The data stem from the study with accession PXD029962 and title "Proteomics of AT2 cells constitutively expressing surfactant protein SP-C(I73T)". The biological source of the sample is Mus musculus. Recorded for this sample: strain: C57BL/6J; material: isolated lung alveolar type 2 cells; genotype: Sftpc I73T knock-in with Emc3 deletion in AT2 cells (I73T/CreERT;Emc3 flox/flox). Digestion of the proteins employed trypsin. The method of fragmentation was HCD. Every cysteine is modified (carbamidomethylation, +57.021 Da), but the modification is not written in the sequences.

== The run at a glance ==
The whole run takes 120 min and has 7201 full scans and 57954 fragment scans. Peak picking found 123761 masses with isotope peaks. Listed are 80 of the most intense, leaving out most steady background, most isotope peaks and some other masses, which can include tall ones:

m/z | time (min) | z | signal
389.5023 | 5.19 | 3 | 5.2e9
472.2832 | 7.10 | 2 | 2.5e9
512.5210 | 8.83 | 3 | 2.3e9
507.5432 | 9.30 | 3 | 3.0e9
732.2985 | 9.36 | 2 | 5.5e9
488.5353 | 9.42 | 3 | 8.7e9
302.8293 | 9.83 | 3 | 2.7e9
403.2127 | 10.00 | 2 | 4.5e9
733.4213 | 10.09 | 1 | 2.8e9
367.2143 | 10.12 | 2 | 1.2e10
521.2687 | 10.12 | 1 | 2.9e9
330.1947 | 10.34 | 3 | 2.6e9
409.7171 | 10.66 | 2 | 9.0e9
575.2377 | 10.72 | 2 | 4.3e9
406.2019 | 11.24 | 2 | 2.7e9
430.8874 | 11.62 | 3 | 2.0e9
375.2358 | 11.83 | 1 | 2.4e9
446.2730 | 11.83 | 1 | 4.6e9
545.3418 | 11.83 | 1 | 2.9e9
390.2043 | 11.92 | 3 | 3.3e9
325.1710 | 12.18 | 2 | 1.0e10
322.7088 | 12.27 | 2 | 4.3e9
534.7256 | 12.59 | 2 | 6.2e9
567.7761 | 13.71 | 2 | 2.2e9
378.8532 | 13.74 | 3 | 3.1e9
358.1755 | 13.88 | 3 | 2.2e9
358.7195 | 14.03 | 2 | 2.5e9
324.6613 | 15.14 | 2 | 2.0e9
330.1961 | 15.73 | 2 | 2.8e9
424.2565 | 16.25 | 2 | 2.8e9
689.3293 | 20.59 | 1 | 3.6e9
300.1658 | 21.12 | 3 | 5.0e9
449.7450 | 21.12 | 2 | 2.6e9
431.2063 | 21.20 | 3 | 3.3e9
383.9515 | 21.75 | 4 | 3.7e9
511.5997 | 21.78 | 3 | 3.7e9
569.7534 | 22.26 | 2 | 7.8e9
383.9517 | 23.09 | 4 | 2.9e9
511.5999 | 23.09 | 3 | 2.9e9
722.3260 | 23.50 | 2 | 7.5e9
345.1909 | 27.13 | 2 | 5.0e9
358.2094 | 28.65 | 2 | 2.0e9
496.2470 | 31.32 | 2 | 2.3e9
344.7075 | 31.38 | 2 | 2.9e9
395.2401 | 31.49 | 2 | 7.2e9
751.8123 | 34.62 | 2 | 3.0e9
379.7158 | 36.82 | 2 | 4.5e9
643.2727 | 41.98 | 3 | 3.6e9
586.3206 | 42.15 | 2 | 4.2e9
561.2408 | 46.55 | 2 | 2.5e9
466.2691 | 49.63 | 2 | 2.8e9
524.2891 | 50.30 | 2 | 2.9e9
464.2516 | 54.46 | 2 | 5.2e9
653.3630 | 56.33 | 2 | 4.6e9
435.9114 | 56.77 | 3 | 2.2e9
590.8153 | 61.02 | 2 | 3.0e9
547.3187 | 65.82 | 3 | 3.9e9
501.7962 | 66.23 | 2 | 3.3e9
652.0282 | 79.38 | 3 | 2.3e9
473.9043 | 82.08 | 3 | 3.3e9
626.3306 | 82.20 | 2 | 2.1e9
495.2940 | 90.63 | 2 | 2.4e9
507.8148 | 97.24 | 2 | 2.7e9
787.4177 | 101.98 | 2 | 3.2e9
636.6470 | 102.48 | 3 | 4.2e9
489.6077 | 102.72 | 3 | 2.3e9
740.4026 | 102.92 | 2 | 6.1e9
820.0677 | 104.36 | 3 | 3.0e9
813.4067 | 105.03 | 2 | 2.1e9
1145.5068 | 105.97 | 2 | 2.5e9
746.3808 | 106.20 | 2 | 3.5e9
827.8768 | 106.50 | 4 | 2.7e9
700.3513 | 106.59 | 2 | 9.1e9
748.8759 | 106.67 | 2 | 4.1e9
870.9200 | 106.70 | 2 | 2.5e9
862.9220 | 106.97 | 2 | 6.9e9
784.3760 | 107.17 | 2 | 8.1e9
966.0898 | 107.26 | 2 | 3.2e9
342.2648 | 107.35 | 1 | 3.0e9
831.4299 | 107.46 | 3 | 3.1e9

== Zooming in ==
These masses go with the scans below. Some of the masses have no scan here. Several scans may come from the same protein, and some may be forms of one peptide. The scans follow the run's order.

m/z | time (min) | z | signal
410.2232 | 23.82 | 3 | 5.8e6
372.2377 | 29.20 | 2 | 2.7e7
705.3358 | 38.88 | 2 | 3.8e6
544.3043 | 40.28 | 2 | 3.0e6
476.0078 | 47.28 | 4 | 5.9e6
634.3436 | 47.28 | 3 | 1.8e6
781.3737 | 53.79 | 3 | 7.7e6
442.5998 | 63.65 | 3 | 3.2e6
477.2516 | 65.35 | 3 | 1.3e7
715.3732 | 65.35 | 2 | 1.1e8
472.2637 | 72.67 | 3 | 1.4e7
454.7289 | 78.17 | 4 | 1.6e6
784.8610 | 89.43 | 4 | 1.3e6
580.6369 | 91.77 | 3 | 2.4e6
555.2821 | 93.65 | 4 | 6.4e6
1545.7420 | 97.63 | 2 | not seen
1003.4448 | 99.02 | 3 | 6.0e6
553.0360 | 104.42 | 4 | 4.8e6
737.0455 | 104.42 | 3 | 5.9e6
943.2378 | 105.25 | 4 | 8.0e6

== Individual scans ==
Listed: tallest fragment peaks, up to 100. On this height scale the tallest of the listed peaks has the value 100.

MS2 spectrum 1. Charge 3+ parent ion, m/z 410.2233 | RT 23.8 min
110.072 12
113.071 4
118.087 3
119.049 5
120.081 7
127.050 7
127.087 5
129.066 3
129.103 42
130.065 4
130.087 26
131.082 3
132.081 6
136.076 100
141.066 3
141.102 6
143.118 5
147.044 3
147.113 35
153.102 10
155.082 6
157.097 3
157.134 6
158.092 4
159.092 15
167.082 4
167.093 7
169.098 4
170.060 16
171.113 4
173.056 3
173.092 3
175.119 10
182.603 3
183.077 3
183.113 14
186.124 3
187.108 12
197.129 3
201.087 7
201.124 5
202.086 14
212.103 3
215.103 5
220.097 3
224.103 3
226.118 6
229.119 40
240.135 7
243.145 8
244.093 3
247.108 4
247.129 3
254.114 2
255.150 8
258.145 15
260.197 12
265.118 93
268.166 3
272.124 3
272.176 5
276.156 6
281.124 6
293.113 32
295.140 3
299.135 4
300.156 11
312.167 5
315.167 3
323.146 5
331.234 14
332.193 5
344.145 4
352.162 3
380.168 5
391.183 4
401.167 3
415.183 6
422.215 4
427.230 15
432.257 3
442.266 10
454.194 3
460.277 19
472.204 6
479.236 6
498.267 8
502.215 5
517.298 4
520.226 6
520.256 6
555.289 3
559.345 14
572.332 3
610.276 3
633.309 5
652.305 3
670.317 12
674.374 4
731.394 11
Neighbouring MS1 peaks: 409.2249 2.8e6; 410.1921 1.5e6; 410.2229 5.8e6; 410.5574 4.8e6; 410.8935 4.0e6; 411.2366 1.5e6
Fragment assignments: y1 = 147.11, y2 = 260.20, y3 = 331.23, y4 = 460.28, y5 = 559.35, y6 = 674.37, y7 = 731.39, b2 = 186.12, b3 = 243.15, b5 = 427.23, b6 = 498.27, b7 = 555.29, b8 = 670.32, y1-H2O = 129.10, y1-NH3 = 130.09, y4-H2O = 442.27, b2-NH3 = 169.10, b3-NH3 = 226.12, b3-H2O²⁺ = 113.07, b8-H2O = 652.31, int GGP = 212.10, int AGD = 244.09, int GDV = 272.12, int GGPS = 299.14, int VEA = 300.16, int DVE = 344.15, int GDVE = 401.17, int DVEA = 415.18
Shortlist:
1. KGGPSAGDVEAIK (secure)

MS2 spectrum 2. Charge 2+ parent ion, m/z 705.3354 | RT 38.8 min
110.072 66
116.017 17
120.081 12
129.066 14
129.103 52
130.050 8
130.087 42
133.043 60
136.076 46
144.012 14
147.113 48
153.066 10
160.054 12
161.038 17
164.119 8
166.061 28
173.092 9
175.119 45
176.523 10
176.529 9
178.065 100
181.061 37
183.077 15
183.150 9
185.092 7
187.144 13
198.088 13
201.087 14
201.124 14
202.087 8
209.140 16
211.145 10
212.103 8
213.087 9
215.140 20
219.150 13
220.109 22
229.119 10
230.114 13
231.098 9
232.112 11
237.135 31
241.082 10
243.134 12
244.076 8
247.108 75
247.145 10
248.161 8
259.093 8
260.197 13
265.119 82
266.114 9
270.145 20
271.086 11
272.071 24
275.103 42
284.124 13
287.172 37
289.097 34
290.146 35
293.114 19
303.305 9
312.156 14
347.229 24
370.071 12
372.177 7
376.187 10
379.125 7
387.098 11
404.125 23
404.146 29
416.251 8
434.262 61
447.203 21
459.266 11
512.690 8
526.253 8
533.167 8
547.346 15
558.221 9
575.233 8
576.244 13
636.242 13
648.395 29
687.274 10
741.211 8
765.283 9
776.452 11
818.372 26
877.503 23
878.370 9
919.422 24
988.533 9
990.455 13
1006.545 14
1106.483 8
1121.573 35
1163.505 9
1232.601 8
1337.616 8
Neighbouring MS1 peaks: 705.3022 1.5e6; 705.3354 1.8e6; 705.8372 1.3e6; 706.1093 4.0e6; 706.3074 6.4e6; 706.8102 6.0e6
Fragment assignments: y1 = 147.11, y2 = 260.20, y3 = 347.23, y4 = 434.26, y5 = 547.35, y6 = 648.40, y7 = 776.45, y8 = 877.50, y9 = 1006.55, y10 = 1121.57, b2 = 289.10, b3 = 404.13, b4 = 533.17, y1-H2O = 129.10, y1-NH3 = 130.09, y4-H2O = 416.25, y9-H2O = 988.53, y11-NH3 = 1232.60, b2-H2O = 271.09, b2-NH3 = 272.07, b3-NH3 = 387.10, a1 = 133.04
Shortlist:
1. CQDETQTISSLK (secure)

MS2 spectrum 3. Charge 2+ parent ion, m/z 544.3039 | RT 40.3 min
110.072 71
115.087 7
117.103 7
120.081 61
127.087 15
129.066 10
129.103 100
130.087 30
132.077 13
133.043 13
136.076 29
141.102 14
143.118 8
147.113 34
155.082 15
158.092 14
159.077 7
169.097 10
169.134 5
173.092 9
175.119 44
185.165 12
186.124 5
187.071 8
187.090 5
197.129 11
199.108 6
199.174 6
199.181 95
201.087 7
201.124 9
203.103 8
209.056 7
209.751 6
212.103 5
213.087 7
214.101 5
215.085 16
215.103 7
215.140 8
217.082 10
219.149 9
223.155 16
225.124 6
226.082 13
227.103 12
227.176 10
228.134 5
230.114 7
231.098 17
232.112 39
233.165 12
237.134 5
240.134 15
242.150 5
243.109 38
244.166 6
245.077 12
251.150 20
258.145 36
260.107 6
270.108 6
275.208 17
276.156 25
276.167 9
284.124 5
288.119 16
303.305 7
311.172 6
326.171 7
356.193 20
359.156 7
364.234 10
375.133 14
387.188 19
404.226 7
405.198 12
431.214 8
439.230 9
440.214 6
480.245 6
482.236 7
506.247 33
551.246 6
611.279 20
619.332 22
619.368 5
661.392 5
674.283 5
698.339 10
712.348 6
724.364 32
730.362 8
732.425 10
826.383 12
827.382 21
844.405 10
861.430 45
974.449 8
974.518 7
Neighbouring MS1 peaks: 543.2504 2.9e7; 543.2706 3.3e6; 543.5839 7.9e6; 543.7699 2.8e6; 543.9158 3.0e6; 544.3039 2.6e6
Fragment assignments: y1 = 147.11, y2 = 276.16, y3 = 405.20, y4 = 506.25, y5 = 619.33, y7 = 861.43, y8 = 974.52, b2 = 227.18, y1-H2O = 129.10, y1-NH3 = 130.09, y2-H2O = 258.15, y3-H2O = 387.19, y6-NH3 = 730.36, y7-NH3 = 844.41, a2 = 199.18, int INQ = 356.19
Shortlist:
1. LINQLTEEK (secure)
Probably co-isolated: CVDELGPEASEAVKK, charge 3, m/z 544.61; its peaks: b2 = 260.11, y2 = 275.21, b3 = 375.13, y6 = 661.39, b6 = 674.28, y7 = 732.43

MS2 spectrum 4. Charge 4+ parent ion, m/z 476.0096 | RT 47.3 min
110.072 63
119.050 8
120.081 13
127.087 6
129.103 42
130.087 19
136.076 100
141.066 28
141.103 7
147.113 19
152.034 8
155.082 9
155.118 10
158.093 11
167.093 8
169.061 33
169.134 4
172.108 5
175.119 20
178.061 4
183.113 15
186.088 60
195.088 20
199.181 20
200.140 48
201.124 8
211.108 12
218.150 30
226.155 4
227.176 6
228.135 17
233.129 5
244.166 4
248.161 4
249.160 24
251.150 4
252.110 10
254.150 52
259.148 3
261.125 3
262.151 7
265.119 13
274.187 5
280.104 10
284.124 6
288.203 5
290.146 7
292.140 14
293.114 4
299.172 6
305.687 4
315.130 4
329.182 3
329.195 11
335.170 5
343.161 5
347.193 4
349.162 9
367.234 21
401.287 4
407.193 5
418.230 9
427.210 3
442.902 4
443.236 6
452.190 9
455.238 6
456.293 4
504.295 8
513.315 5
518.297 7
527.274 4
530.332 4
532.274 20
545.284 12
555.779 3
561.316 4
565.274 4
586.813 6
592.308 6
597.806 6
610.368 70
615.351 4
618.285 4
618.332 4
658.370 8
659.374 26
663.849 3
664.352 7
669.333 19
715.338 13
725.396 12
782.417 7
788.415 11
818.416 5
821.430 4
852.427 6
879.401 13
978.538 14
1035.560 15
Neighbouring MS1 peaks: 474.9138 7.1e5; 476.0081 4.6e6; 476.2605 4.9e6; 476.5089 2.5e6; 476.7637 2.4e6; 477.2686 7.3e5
Fragment assignments: y1 = 147.11, y2 = 218.15, y3 = 347.19, y4 = 418.23, y5 = 532.27, y6 = 669.33, y6²⁺ = 335.17, y7 = 782.42, y9 = 978.54, y10 = 1035.56, y11²⁺ = 586.81, y13²⁺ = 663.85, y13³⁺ = 442.90, b2 = 186.09, b3 = 299.17, y1-H2O = 129.10, y1-NH3 = 130.09, y2-H2O = 200.14, y2-NH3 = 201.12, y3-H2O = 329.18, b2-NH3 = 169.06, a2 = 158.09, int GHG = 252.11, int GPV = 254.15, int PGH = 292.14, int NAE = 315.13, int PGHG = 349.16, int GPVI = 367.23, int HNAE = 452.19, int PGHGPV = 545.28, int PVIHN = 561.32, imm(H) = 110.07, imm(Y) = 136.08, y13³⁺ 13C = 443.24
Shortlist:
1. ANIIYPGHGPVIHNAEAK (secure)

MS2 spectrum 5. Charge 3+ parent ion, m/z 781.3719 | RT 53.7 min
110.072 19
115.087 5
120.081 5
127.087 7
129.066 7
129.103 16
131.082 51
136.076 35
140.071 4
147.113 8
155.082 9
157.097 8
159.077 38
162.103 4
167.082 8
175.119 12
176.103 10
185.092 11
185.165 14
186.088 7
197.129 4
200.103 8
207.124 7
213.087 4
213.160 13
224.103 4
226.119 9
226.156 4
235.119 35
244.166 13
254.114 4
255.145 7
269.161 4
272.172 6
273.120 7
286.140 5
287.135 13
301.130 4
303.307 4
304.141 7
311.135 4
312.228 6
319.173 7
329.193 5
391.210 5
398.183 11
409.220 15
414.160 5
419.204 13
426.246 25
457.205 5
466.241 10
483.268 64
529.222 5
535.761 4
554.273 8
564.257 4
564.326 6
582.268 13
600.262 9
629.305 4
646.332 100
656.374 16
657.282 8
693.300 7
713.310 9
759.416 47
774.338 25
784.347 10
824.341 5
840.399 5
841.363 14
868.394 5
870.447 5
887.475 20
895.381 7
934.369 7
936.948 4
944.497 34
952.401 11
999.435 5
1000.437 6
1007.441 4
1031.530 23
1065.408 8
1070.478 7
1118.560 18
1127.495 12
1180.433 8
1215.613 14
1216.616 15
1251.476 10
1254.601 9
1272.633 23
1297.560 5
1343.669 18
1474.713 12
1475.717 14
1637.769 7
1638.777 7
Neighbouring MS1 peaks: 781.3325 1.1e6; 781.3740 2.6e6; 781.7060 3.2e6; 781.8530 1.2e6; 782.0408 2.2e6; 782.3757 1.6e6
Fragment assignments: y1 = 175.12, y2 = 272.17, y3 = 329.19, y4 = 426.25, y5 = 483.27, y6 = 646.33, y7 = 759.42, y8 = 887.48, y9 = 944.50, y10 = 1031.53, y11 = 1118.56, y12 = 1215.61, y13 = 1272.63, y14 = 1343.67, y15 = 1474.71, y16 = 1637.77, b2 = 159.08, b3 = 287.14, b8 = 868.39, b9 = 999.44, b10 = 1070.48, b11 = 1127.50, b11²⁺ = 564.26, y2-NH3 = 255.15, y4-NH3 = 409.22, y5-NH3 = 466.24, y6-NH3 = 629.31, y8-NH3 = 870.45, a2 = 131.08, a8 = 840.40, int GP-CO = 127.09, int AG = 129.07, int GP = 155.08, int PS-CO = 157.10, int PS-H2O = 167.08, int PS = 185.09, int GQ = 186.09, int AQ = 200.10, int PH-CO = 207.12, int QP = 226.12, int PH = 235.12, int SGQ = 273.12, int HY = 301.13, int PHY = 398.18, int PSPH = 419.20, int PSSGQ = 457.21, int PHYM = 529.22, int PSPHY = 582.27, int PHYMA = 600.26, int PHYMAG = 657.28, int PSPHYM = 713.31, imm(H) = 110.07, imm(Y) = 136.08, b9 13C = 1000.44, y12 13C = 1216.62, y15 13C = 1475.72, y16 13C = 1638.78
Shortlist:
1. SAQPSPHYMAGPSSGQIYGPGPR (secure)

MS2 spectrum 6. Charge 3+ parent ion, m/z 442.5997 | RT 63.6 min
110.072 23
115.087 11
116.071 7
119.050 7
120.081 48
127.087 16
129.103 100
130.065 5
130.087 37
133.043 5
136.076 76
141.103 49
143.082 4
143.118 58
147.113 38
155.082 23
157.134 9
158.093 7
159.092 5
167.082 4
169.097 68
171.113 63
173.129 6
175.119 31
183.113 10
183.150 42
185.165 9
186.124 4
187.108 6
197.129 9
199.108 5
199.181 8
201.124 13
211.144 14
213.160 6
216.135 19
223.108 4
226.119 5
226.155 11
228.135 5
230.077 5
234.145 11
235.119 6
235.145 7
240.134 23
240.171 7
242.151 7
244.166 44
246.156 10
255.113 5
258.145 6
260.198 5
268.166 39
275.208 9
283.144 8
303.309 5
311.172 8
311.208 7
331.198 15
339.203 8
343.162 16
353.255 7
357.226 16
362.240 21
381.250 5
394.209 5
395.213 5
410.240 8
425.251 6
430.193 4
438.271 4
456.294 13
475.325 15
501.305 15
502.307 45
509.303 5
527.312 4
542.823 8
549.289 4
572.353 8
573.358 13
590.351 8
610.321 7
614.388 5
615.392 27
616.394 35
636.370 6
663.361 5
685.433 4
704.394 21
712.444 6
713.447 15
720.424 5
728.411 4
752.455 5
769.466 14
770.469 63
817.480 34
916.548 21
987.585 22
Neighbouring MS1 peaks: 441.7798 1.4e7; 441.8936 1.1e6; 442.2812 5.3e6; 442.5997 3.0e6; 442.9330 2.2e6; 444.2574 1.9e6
Fragment assignments: y1 = 147.11, y2 = 275.21, y3 = 362.24, y4 = 475.33, y5 = 590.35, y6 = 704.39, y7 = 817.48, y8 = 916.55, y9 = 987.59, y10²⁺ = 542.82, b2 = 171.11, b3 = 242.15, b4 = 339.20, b5 = 410.24, y1-H2O = 129.10, y1-NH3 = 130.09, a2 = 143.12, a4 = 311.21, int AAP = 240.13, int PAV = 268.17, int AAPA = 311.17, int LND = 343.16, int PAVL = 381.25, int NDIS = 430.19, int PAVLND = 610.32
Shortlist:
1. VAAPAVLNDISKK (secure)

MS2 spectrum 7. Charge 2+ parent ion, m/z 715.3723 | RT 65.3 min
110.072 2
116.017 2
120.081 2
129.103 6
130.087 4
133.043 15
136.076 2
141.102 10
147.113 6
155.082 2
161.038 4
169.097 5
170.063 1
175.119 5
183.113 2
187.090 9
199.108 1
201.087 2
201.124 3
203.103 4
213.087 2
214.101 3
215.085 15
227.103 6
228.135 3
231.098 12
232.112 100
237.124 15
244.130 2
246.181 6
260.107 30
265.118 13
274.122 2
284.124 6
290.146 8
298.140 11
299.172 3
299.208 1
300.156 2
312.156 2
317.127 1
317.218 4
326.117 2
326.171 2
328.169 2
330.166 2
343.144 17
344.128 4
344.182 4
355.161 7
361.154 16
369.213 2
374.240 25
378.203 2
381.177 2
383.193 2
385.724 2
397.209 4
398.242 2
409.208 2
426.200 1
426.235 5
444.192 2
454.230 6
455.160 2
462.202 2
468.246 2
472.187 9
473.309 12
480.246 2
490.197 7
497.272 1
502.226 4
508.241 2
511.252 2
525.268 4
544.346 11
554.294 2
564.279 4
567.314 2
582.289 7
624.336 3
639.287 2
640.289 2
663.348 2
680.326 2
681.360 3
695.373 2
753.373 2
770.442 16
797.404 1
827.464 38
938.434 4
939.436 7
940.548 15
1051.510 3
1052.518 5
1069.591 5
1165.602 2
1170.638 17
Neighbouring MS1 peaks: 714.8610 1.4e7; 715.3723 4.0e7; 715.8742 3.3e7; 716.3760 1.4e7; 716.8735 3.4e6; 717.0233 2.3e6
Fragment assignments: y1 = 147.11, y2 = 246.18, y3 = 317.22, y4 = 374.24, y5 = 473.31, y6 = 544.35, y8 = 770.44, y8²⁺ = 385.72, y9 = 827.46, y10 = 940.55, y11 = 1069.59, y12 = 1170.64, b2 = 260.11, b3 = 361.15, b4 = 490.20, y1-H2O = 129.10, y1-NH3 = 130.09, y3-H2O = 299.21, b3-H2O = 343.14, b4-H2O = 472.19, a1 = 133.04, a2 = 232.11, a4 = 462.20, int GP = 155.08, int VT-H2O = 183.11, int PE-CO = 199.11, int EA = 201.09, int VT = 201.12, int TE-CO = 203.10, int TE-H2O = 213.09, int PE = 227.10, int AVG = 228.14, int TE = 231.10, int GPE = 284.12, int PEA = 298.14, int AVGA = 299.17, int ELG = 300.16, int VTE-H2O = 312.16, int TEL-H2O = 326.17, int VTE = 330.17, int TEL = 344.18, int GPEA = 355.16, int ELGP = 397.21, int PEAVG = 454.23, int PEAVGA = 525.27
Shortlist:
1. CVTELGPEAVGAVK (secure)

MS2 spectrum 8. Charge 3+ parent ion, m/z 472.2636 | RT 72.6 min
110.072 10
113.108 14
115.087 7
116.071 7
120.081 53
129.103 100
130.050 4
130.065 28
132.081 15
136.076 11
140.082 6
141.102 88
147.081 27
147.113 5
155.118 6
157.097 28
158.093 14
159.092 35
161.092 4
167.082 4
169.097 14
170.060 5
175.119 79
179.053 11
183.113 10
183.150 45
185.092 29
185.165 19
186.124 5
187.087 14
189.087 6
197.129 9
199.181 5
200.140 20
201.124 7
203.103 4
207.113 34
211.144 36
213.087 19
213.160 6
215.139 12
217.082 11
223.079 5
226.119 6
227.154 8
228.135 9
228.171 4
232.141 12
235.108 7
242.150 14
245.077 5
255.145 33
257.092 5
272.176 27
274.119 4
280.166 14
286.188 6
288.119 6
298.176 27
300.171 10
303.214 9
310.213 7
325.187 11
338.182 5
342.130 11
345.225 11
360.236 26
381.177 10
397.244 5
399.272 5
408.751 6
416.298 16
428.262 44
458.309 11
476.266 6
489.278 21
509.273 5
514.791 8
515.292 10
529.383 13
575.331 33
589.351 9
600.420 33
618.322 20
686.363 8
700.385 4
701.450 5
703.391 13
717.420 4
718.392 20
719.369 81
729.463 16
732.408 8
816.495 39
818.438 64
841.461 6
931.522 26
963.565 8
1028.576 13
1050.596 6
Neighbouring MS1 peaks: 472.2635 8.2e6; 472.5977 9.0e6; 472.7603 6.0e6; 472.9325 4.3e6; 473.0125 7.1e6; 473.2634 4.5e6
Fragment assignments: y1 = 175.12, y2 = 303.21, y3 = 360.24, y4 = 489.28, y5 = 618.32, y6 = 719.37, y7 = 818.44, y8 = 931.52, y9 = 1028.58, y9²⁺ = 514.79, b2 = 300.17, y1-NH3 = 158.09, y2-NH3 = 286.19, a2 = 272.18, int SPL-H2O = 280.17, int SPL = 298.18, int PLV = 310.21, int SPLV = 397.24, imm(W) = 159.09
Shortlist:
1. IWSPLVTEEGKR (secure)
Probably co-isolated: VKPAPDETSFSEALLKR, charge 4, m/z 472.76; its peaks: b2 = 228.17, y3 = 416.30, y4 = 529.38, y5 = 600.42, y6 = 729.46, y7 = 816.50, y8 = 963.57, y9 = 1050.60

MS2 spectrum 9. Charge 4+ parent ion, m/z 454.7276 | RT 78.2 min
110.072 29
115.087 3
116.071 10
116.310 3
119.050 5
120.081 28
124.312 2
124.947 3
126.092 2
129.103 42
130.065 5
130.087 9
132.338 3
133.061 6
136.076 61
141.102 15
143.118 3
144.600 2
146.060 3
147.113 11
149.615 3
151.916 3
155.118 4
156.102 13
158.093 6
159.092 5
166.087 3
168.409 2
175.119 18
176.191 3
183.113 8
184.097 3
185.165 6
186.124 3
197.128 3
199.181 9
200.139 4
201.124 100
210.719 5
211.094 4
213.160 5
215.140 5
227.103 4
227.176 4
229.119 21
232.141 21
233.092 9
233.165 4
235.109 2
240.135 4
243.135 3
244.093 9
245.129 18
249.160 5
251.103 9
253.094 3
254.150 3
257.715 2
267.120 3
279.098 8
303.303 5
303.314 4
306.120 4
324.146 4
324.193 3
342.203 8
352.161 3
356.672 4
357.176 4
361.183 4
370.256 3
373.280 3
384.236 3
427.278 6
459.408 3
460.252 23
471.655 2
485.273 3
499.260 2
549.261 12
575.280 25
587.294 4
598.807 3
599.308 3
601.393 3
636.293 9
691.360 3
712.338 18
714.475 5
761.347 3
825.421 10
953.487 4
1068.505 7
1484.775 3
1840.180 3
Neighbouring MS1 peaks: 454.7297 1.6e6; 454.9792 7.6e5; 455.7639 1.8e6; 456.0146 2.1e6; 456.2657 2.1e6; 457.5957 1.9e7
Fragment assignments: y1 = 175.12, y2 = 232.14, y3 = 361.18, y4 = 460.25, y5 = 575.28, y6 = 712.34, y6²⁺ = 356.67, y7 = 825.42, y8 = 953.49, y9 = 1068.51, y10²⁺ = 598.81, b2 = 229.12, y1-NH3 = 158.09, a2 = 201.12, int DQ = 244.09, int YD-CO = 251.10, int HD = 253.09, int YD = 279.10, int HDV = 352.16, int DQI = 357.18, int LKDQ = 485.27, imm(H) = 110.07, imm(Y) = 136.08, y10²⁺ 13C = 599.31
Shortlist:
1. DIYDLKDQIHDVEGR (secure)

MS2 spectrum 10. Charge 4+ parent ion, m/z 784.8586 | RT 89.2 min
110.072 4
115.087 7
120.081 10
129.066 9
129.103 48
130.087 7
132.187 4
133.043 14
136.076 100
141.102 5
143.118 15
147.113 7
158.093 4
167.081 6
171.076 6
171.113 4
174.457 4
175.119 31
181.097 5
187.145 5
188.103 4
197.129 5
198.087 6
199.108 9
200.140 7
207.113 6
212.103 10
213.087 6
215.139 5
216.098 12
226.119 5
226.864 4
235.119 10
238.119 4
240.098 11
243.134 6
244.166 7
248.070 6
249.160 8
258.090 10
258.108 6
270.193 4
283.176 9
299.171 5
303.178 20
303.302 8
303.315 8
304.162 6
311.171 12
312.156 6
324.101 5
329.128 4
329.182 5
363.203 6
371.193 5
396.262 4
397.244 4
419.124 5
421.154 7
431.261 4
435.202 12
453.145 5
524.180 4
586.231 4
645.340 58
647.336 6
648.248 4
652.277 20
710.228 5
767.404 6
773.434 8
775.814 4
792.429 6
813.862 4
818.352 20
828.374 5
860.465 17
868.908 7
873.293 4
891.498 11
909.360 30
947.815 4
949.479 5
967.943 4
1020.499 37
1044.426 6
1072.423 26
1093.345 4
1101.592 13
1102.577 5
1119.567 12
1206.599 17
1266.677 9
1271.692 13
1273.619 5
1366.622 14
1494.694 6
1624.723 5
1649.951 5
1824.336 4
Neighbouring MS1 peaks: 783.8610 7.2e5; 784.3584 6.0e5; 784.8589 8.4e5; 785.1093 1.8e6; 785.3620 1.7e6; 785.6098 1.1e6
Fragment assignments: y1 = 175.12, y2 = 304.16, y3 = 435.20, y5 = 645.34, y6 = 773.43, y7 = 860.47, y8 = 1020.50, y9 = 1119.57, y10 = 1206.60, y11 = 1366.62, y12 = 1494.69, y14²⁺ = 868.91, b2 = 200.14, b3 = 363.20, b5 = 652.28, b7 = 909.36, b8 = 1072.42, y1-NH3 = 158.09, y16-NH3²⁺ = 967.94, b13-H2O = 1624.72, a8 = 1044.43, int TL-CO = 187.15, int NT-CO = 188.10, int TL-H2O = 197.13, int NT-H2O = 198.09, int TL = 215.14, int NT = 216.10, int EQ-H2O = 240.10, int LE = 243.13, int CS = 248.07, int PC = 258.09, int EQ = 258.11, int INT-H2O = 311.17, int YC = 324.10, int INT = 329.18, int LEQ = 371.19, int PCY = 421.15, int YCE = 453.15, int AYCE = 524.18, imm(C(cam)) = 133.04, imm(Y) = 136.08
Shortlist:
1. KAYCEPCYINTLEQCSVCSKPIMER (secure)

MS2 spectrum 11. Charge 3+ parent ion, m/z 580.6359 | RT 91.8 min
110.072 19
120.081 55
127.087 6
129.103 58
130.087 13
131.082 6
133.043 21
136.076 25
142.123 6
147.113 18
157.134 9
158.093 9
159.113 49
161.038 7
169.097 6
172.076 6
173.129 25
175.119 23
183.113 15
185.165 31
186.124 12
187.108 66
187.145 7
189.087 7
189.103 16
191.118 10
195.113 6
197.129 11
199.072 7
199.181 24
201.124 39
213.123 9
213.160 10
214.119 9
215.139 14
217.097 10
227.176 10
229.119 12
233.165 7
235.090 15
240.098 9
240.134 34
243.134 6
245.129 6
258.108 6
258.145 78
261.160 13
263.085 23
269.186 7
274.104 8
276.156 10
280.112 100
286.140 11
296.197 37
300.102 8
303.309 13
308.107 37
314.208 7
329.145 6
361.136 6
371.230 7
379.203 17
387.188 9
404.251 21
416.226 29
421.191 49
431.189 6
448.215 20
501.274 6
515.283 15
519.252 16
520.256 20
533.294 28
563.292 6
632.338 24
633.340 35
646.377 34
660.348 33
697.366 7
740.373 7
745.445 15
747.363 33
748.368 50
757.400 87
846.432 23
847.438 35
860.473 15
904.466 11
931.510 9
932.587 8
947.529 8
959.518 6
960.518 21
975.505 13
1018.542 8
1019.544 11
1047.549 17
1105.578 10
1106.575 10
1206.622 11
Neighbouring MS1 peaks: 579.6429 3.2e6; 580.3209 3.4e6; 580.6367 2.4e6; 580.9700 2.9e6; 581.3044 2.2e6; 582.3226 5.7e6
Fragment assignments: y1 = 147.11, y2 = 276.16, y3 = 404.25, y4 = 533.29, y5 = 646.38, y6 = 745.45, y7 = 860.47, y8 = 931.51, y9 = 1018.54, y10 = 1105.58, y11 = 1206.62, b2 = 308.11, b3 = 421.19, y1-H2O = 129.10, y1-NH3 = 130.09, y2-H2O = 258.15, y4-H2O = 515.28, a1 = 133.04, a2 = 280.11, int SAD = 274.10, int ADV = 286.14, int SSAD = 361.14, int IEK = 371.23, int EKE = 387.19, imm(F) = 120.08, y10 13C = 1106.58
Shortlist:
1. CFLLTSSADVIEKEK (secure)

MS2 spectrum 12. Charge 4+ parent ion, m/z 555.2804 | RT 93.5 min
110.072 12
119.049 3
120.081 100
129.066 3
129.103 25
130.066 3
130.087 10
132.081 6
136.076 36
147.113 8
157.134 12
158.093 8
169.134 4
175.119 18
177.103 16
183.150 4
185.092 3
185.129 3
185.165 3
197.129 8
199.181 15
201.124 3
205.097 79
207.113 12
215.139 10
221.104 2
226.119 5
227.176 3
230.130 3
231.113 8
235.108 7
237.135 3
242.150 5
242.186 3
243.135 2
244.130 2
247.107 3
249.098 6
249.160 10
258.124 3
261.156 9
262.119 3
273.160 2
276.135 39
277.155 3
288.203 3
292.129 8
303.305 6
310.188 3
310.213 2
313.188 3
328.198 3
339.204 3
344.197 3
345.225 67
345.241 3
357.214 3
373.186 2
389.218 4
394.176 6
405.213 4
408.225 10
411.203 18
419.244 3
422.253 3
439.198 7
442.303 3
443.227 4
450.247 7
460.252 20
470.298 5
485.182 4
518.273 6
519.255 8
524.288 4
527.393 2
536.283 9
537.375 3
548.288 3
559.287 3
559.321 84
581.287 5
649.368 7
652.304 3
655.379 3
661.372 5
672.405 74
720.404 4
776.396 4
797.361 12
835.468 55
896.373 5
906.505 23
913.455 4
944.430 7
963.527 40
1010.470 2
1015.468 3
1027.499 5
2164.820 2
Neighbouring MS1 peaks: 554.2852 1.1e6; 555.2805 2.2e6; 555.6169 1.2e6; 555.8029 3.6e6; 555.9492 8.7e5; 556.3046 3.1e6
Fragment assignments: y1 = 175.12, y2 = 288.20, y3 = 419.24, y4 = 548.29, y5 = 661.37, y6 = 776.40, y7 = 913.46, y8 = 1027.50, b2 = 227.18, y1-NH3 = 158.09, y8-NH3 = 1010.47, a2 = 199.18, imm(H) = 110.07
Shortlist:
1. LIEINGGELDHNHDLEMIR (probable)

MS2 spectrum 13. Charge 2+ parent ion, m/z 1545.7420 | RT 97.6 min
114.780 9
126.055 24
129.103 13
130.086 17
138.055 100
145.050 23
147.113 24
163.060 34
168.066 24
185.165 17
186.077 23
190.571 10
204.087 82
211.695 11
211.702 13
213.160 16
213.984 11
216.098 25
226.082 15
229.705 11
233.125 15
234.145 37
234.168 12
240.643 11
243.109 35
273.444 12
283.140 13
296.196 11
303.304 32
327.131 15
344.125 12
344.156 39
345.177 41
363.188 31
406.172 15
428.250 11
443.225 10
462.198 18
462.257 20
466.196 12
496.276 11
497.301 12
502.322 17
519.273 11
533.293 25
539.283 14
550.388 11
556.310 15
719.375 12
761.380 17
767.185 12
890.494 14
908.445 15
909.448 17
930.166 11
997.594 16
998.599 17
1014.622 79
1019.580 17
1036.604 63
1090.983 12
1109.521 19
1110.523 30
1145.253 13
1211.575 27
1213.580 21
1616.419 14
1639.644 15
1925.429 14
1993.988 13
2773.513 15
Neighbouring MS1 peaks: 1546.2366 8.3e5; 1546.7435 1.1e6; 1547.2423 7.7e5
Fragment assignments: y1 = 147.11, y2 = 234.15, y3 = 363.19, y4 = 462.26, y5 = 533.29, y7 = 761.38, y8 = 908.45, y10 = 1109.52, b2 = 213.16, b4 = 428.25, b5 = 556.31, b6 = 719.38, y1-H2O = 129.10, y1-NH3 = 130.09, y3-H2O = 345.18, b3-H2O = 296.20, b5-NH3 = 539.28, a2 = 185.17, int TNQ = 344.16, int NQY = 406.17, int YNSP = 462.20
Shortlist:
1. VITNQYNSPTGLYSSENISNFNNAVESK (probable)

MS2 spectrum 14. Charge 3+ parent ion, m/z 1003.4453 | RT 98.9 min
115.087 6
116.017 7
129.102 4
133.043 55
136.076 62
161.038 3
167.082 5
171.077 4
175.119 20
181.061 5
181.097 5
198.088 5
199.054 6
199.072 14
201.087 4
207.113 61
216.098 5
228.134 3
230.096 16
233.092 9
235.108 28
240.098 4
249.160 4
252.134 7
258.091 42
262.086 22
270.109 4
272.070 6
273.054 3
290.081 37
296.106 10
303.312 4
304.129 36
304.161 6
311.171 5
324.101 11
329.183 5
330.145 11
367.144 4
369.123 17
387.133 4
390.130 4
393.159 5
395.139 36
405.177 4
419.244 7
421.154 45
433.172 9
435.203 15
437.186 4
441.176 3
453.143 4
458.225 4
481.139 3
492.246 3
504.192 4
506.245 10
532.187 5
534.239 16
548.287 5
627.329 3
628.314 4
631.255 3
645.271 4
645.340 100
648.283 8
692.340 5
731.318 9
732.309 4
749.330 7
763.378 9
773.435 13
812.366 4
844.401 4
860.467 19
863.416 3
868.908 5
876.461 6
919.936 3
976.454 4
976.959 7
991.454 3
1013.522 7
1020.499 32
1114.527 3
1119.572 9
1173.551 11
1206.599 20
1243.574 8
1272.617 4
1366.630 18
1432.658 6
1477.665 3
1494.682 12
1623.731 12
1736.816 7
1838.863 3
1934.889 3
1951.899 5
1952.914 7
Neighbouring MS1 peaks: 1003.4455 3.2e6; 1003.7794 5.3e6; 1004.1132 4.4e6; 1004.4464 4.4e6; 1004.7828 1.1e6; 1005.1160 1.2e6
Relative to scan 10, the neutral mass is about 128.09 Da lighter. Recurring here: that scan's y6, y7, y8, y9, y10, y11, y12 and y14²⁺. Shifted by that mass: that scan's b3 to 235.11 (b2 here).
Fragment assignments: y1 = 175.12, y2 = 304.16, y3 = 435.20, y4 = 548.29, y5 = 645.34, y6 = 773.44, y7 = 860.47, y8 = 1020.50, y9 = 1119.57, y10 = 1206.60, y11 = 1366.63, y12 = 1494.68, y13 = 1623.73, y13²⁺ = 812.37, y14 = 1736.82, y14²⁺ = 868.91, y16 = 1951.90, y16²⁺ = 976.45, y18²⁺ = 1114.53, b2 = 235.11, b3 = 395.14, y5-H2O = 627.33, y5-NH3 = 628.31, y12-NH3 = 1477.67, y16-NH3 = 1934.89, a2 = 207.11, a3 = 367.14, int NT-H2O = 198.09, int NT = 216.10, int IN = 228.13, int PC-CO = 230.10, int PC = 258.09, int CE-CO = 262.09, int CE-H2O = 272.07, int CE = 290.08, int YC-CO = 296.11, int INT-H2O = 311.17, int YC = 324.10, int INT = 329.18, int CEP-H2O = 369.12, int CEP = 387.13, int PCY = 421.15, int CYI = 437.19, int YCE = 453.14, int NTLE = 458.23, int YINT = 492.25, int PCYI = 534.24, int PCYIN = 648.28, int PCYINT = 749.33, imm(C(cam)) = 133.04, imm(Y) = 136.08, y16²⁺ 13C = 976.96, y16 13C = 1952.91
Shortlist:
1. AYCEPCYINTLEQCSVCSKPIMER (secure)

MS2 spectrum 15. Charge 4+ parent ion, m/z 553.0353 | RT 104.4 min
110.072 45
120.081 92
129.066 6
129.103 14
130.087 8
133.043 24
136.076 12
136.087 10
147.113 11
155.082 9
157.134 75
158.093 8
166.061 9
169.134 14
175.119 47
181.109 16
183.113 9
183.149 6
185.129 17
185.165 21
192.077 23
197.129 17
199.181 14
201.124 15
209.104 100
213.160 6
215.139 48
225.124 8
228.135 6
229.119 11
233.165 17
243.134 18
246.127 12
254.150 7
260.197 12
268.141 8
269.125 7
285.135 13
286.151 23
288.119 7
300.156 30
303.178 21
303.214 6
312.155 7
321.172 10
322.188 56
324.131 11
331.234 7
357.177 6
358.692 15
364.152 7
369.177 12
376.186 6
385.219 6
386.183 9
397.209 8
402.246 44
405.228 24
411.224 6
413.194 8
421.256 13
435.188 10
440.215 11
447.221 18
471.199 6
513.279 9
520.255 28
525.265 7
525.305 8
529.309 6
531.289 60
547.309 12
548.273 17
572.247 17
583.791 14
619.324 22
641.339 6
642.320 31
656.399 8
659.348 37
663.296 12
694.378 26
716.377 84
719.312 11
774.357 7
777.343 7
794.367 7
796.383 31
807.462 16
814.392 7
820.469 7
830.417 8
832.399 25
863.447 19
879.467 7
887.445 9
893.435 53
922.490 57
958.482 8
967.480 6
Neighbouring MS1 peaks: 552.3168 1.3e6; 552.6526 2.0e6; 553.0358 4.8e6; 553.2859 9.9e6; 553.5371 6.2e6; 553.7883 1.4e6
Fragment assignments: y1 = 175.12, y2 = 303.18, y3 = 402.25, y4 = 531.29, y5 = 659.35, b2 = 209.10, b3 = 322.19, b4 = 421.26, b7 = 830.42, b8 = 967.48, b9²⁺ = 548.27, b10²⁺ = 583.79, y1-NH3 = 158.09, y2-NH3 = 286.15, y3-NH3 = 385.22, y4-H2O = 513.28, y5-H2O = 641.34, y5-NH3 = 642.32, y5-H2O²⁺ = 321.17, a2 = 181.11, int QEV = 357.18, int FHQ = 413.19, imm(H) = 110.07, imm(F) = 120.08
Shortlist:
1. AHLVFDFHQAVDGLQEVQR (secure)

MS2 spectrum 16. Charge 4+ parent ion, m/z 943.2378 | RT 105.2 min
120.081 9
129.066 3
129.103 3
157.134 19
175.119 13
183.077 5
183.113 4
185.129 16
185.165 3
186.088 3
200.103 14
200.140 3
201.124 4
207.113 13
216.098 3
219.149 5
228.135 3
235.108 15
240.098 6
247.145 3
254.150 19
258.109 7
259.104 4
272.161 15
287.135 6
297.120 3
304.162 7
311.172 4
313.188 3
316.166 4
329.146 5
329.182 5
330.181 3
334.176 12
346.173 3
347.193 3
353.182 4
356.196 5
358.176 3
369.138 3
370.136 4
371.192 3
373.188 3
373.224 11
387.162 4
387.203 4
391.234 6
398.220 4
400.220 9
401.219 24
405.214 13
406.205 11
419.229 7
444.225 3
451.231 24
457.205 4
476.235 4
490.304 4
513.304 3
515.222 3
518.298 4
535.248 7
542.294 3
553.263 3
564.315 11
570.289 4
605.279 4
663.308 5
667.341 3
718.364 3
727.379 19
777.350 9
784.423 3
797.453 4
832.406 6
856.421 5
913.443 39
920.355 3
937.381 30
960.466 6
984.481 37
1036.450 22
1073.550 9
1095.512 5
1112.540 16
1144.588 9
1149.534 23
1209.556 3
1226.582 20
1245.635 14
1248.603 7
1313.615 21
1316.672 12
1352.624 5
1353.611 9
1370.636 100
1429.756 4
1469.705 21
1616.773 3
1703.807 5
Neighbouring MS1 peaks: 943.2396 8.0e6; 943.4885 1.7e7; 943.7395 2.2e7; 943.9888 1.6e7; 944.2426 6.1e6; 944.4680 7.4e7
Fragment assignments: y1 = 175.12, y4 = 406.21, y5 = 535.25, y6 = 663.31, y7 = 777.35, y8 = 937.38, y9 = 1036.45, y10 = 1149.53, y11 = 1248.60, b2 = 201.12, b3 = 329.18, b4 = 400.22, b5 = 513.30, b8 = 797.45, y8-NH3 = 920.36, b2-H2O = 183.11, b3-H2O = 311.17, b7-NH3 = 667.34
Shortlist:
1. LSQALGNITVVQKGEQDLISNGQQVLVCNQEGSSR (probable)

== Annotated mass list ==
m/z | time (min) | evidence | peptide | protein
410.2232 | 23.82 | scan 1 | KGGPSAGDVEAIK | Snrpa1
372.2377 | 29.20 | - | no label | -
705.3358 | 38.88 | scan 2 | CQDETQTISSLK | Eps15l1
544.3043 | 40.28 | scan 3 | LINQLTEEK | Akap9
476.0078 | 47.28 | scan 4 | ANIIYPGHGPVIHNAEAK | Lactb2
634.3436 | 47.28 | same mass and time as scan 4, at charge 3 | ANIIYPGHGPVIHNAEAK | Lactb2
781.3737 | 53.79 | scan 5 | SAQPSPHYMAGPSSGQIYGPGPR | Lpp
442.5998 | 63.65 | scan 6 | VAAPAVLNDISKK | Prrc2c
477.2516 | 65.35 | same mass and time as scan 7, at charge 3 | CVTELGPEAVGAVK | Scgb3a1
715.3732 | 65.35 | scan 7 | CVTELGPEAVGAVK | Scgb3a1
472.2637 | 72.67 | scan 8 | IWSPLVTEEGKR | Pdlim1
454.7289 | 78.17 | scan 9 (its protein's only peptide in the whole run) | DIYDLKDQIHDVEGR | Lrrfip2 (rests on one peptide)
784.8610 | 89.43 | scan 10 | KAYCEPCYINTLEQCSVCSKPIMER | Lpp
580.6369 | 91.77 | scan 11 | CFLLTSSADVIEKEK | Rigi
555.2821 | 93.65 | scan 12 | LIEINGGELDHNHDLEMIR | Akap9
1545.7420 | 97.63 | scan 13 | VITNQYNSPTGLYSSENISNFNNAVESK | Pdlim1
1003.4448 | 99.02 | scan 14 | AYCEPCYINTLEQCSVCSKPIMER | Lpp
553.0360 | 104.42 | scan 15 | AHLVFDFHQAVDGLQEVQR | Adss1
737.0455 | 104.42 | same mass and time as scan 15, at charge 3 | AHLVFDFHQAVDGLQEVQR | Adss1
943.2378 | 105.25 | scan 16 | LSQALGNITVVQKGEQDLISNGQQVLVCNQEGSSR | Naxd

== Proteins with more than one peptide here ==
- Scans 3 and 12: 2 peptides of A-kinase anchor protein 9 (Akap9, Q70FJ1). These scans cover residues 3388-3406 and 3488-3496 of its 3797 residues.
- Scans 5, 10 and 14: 3 peptides of Lipoma-preferred partner homolog (Lpp, Q8BFW7). These scans cover residues 228-250 and 463-487 of its 613 residues.
- Scans 8 and 13: 2 peptides of PDZ and LIM domain protein 1 (Pdlim1, O70400). These scans cover residues 88-99 and 137-164 of its 327 residues.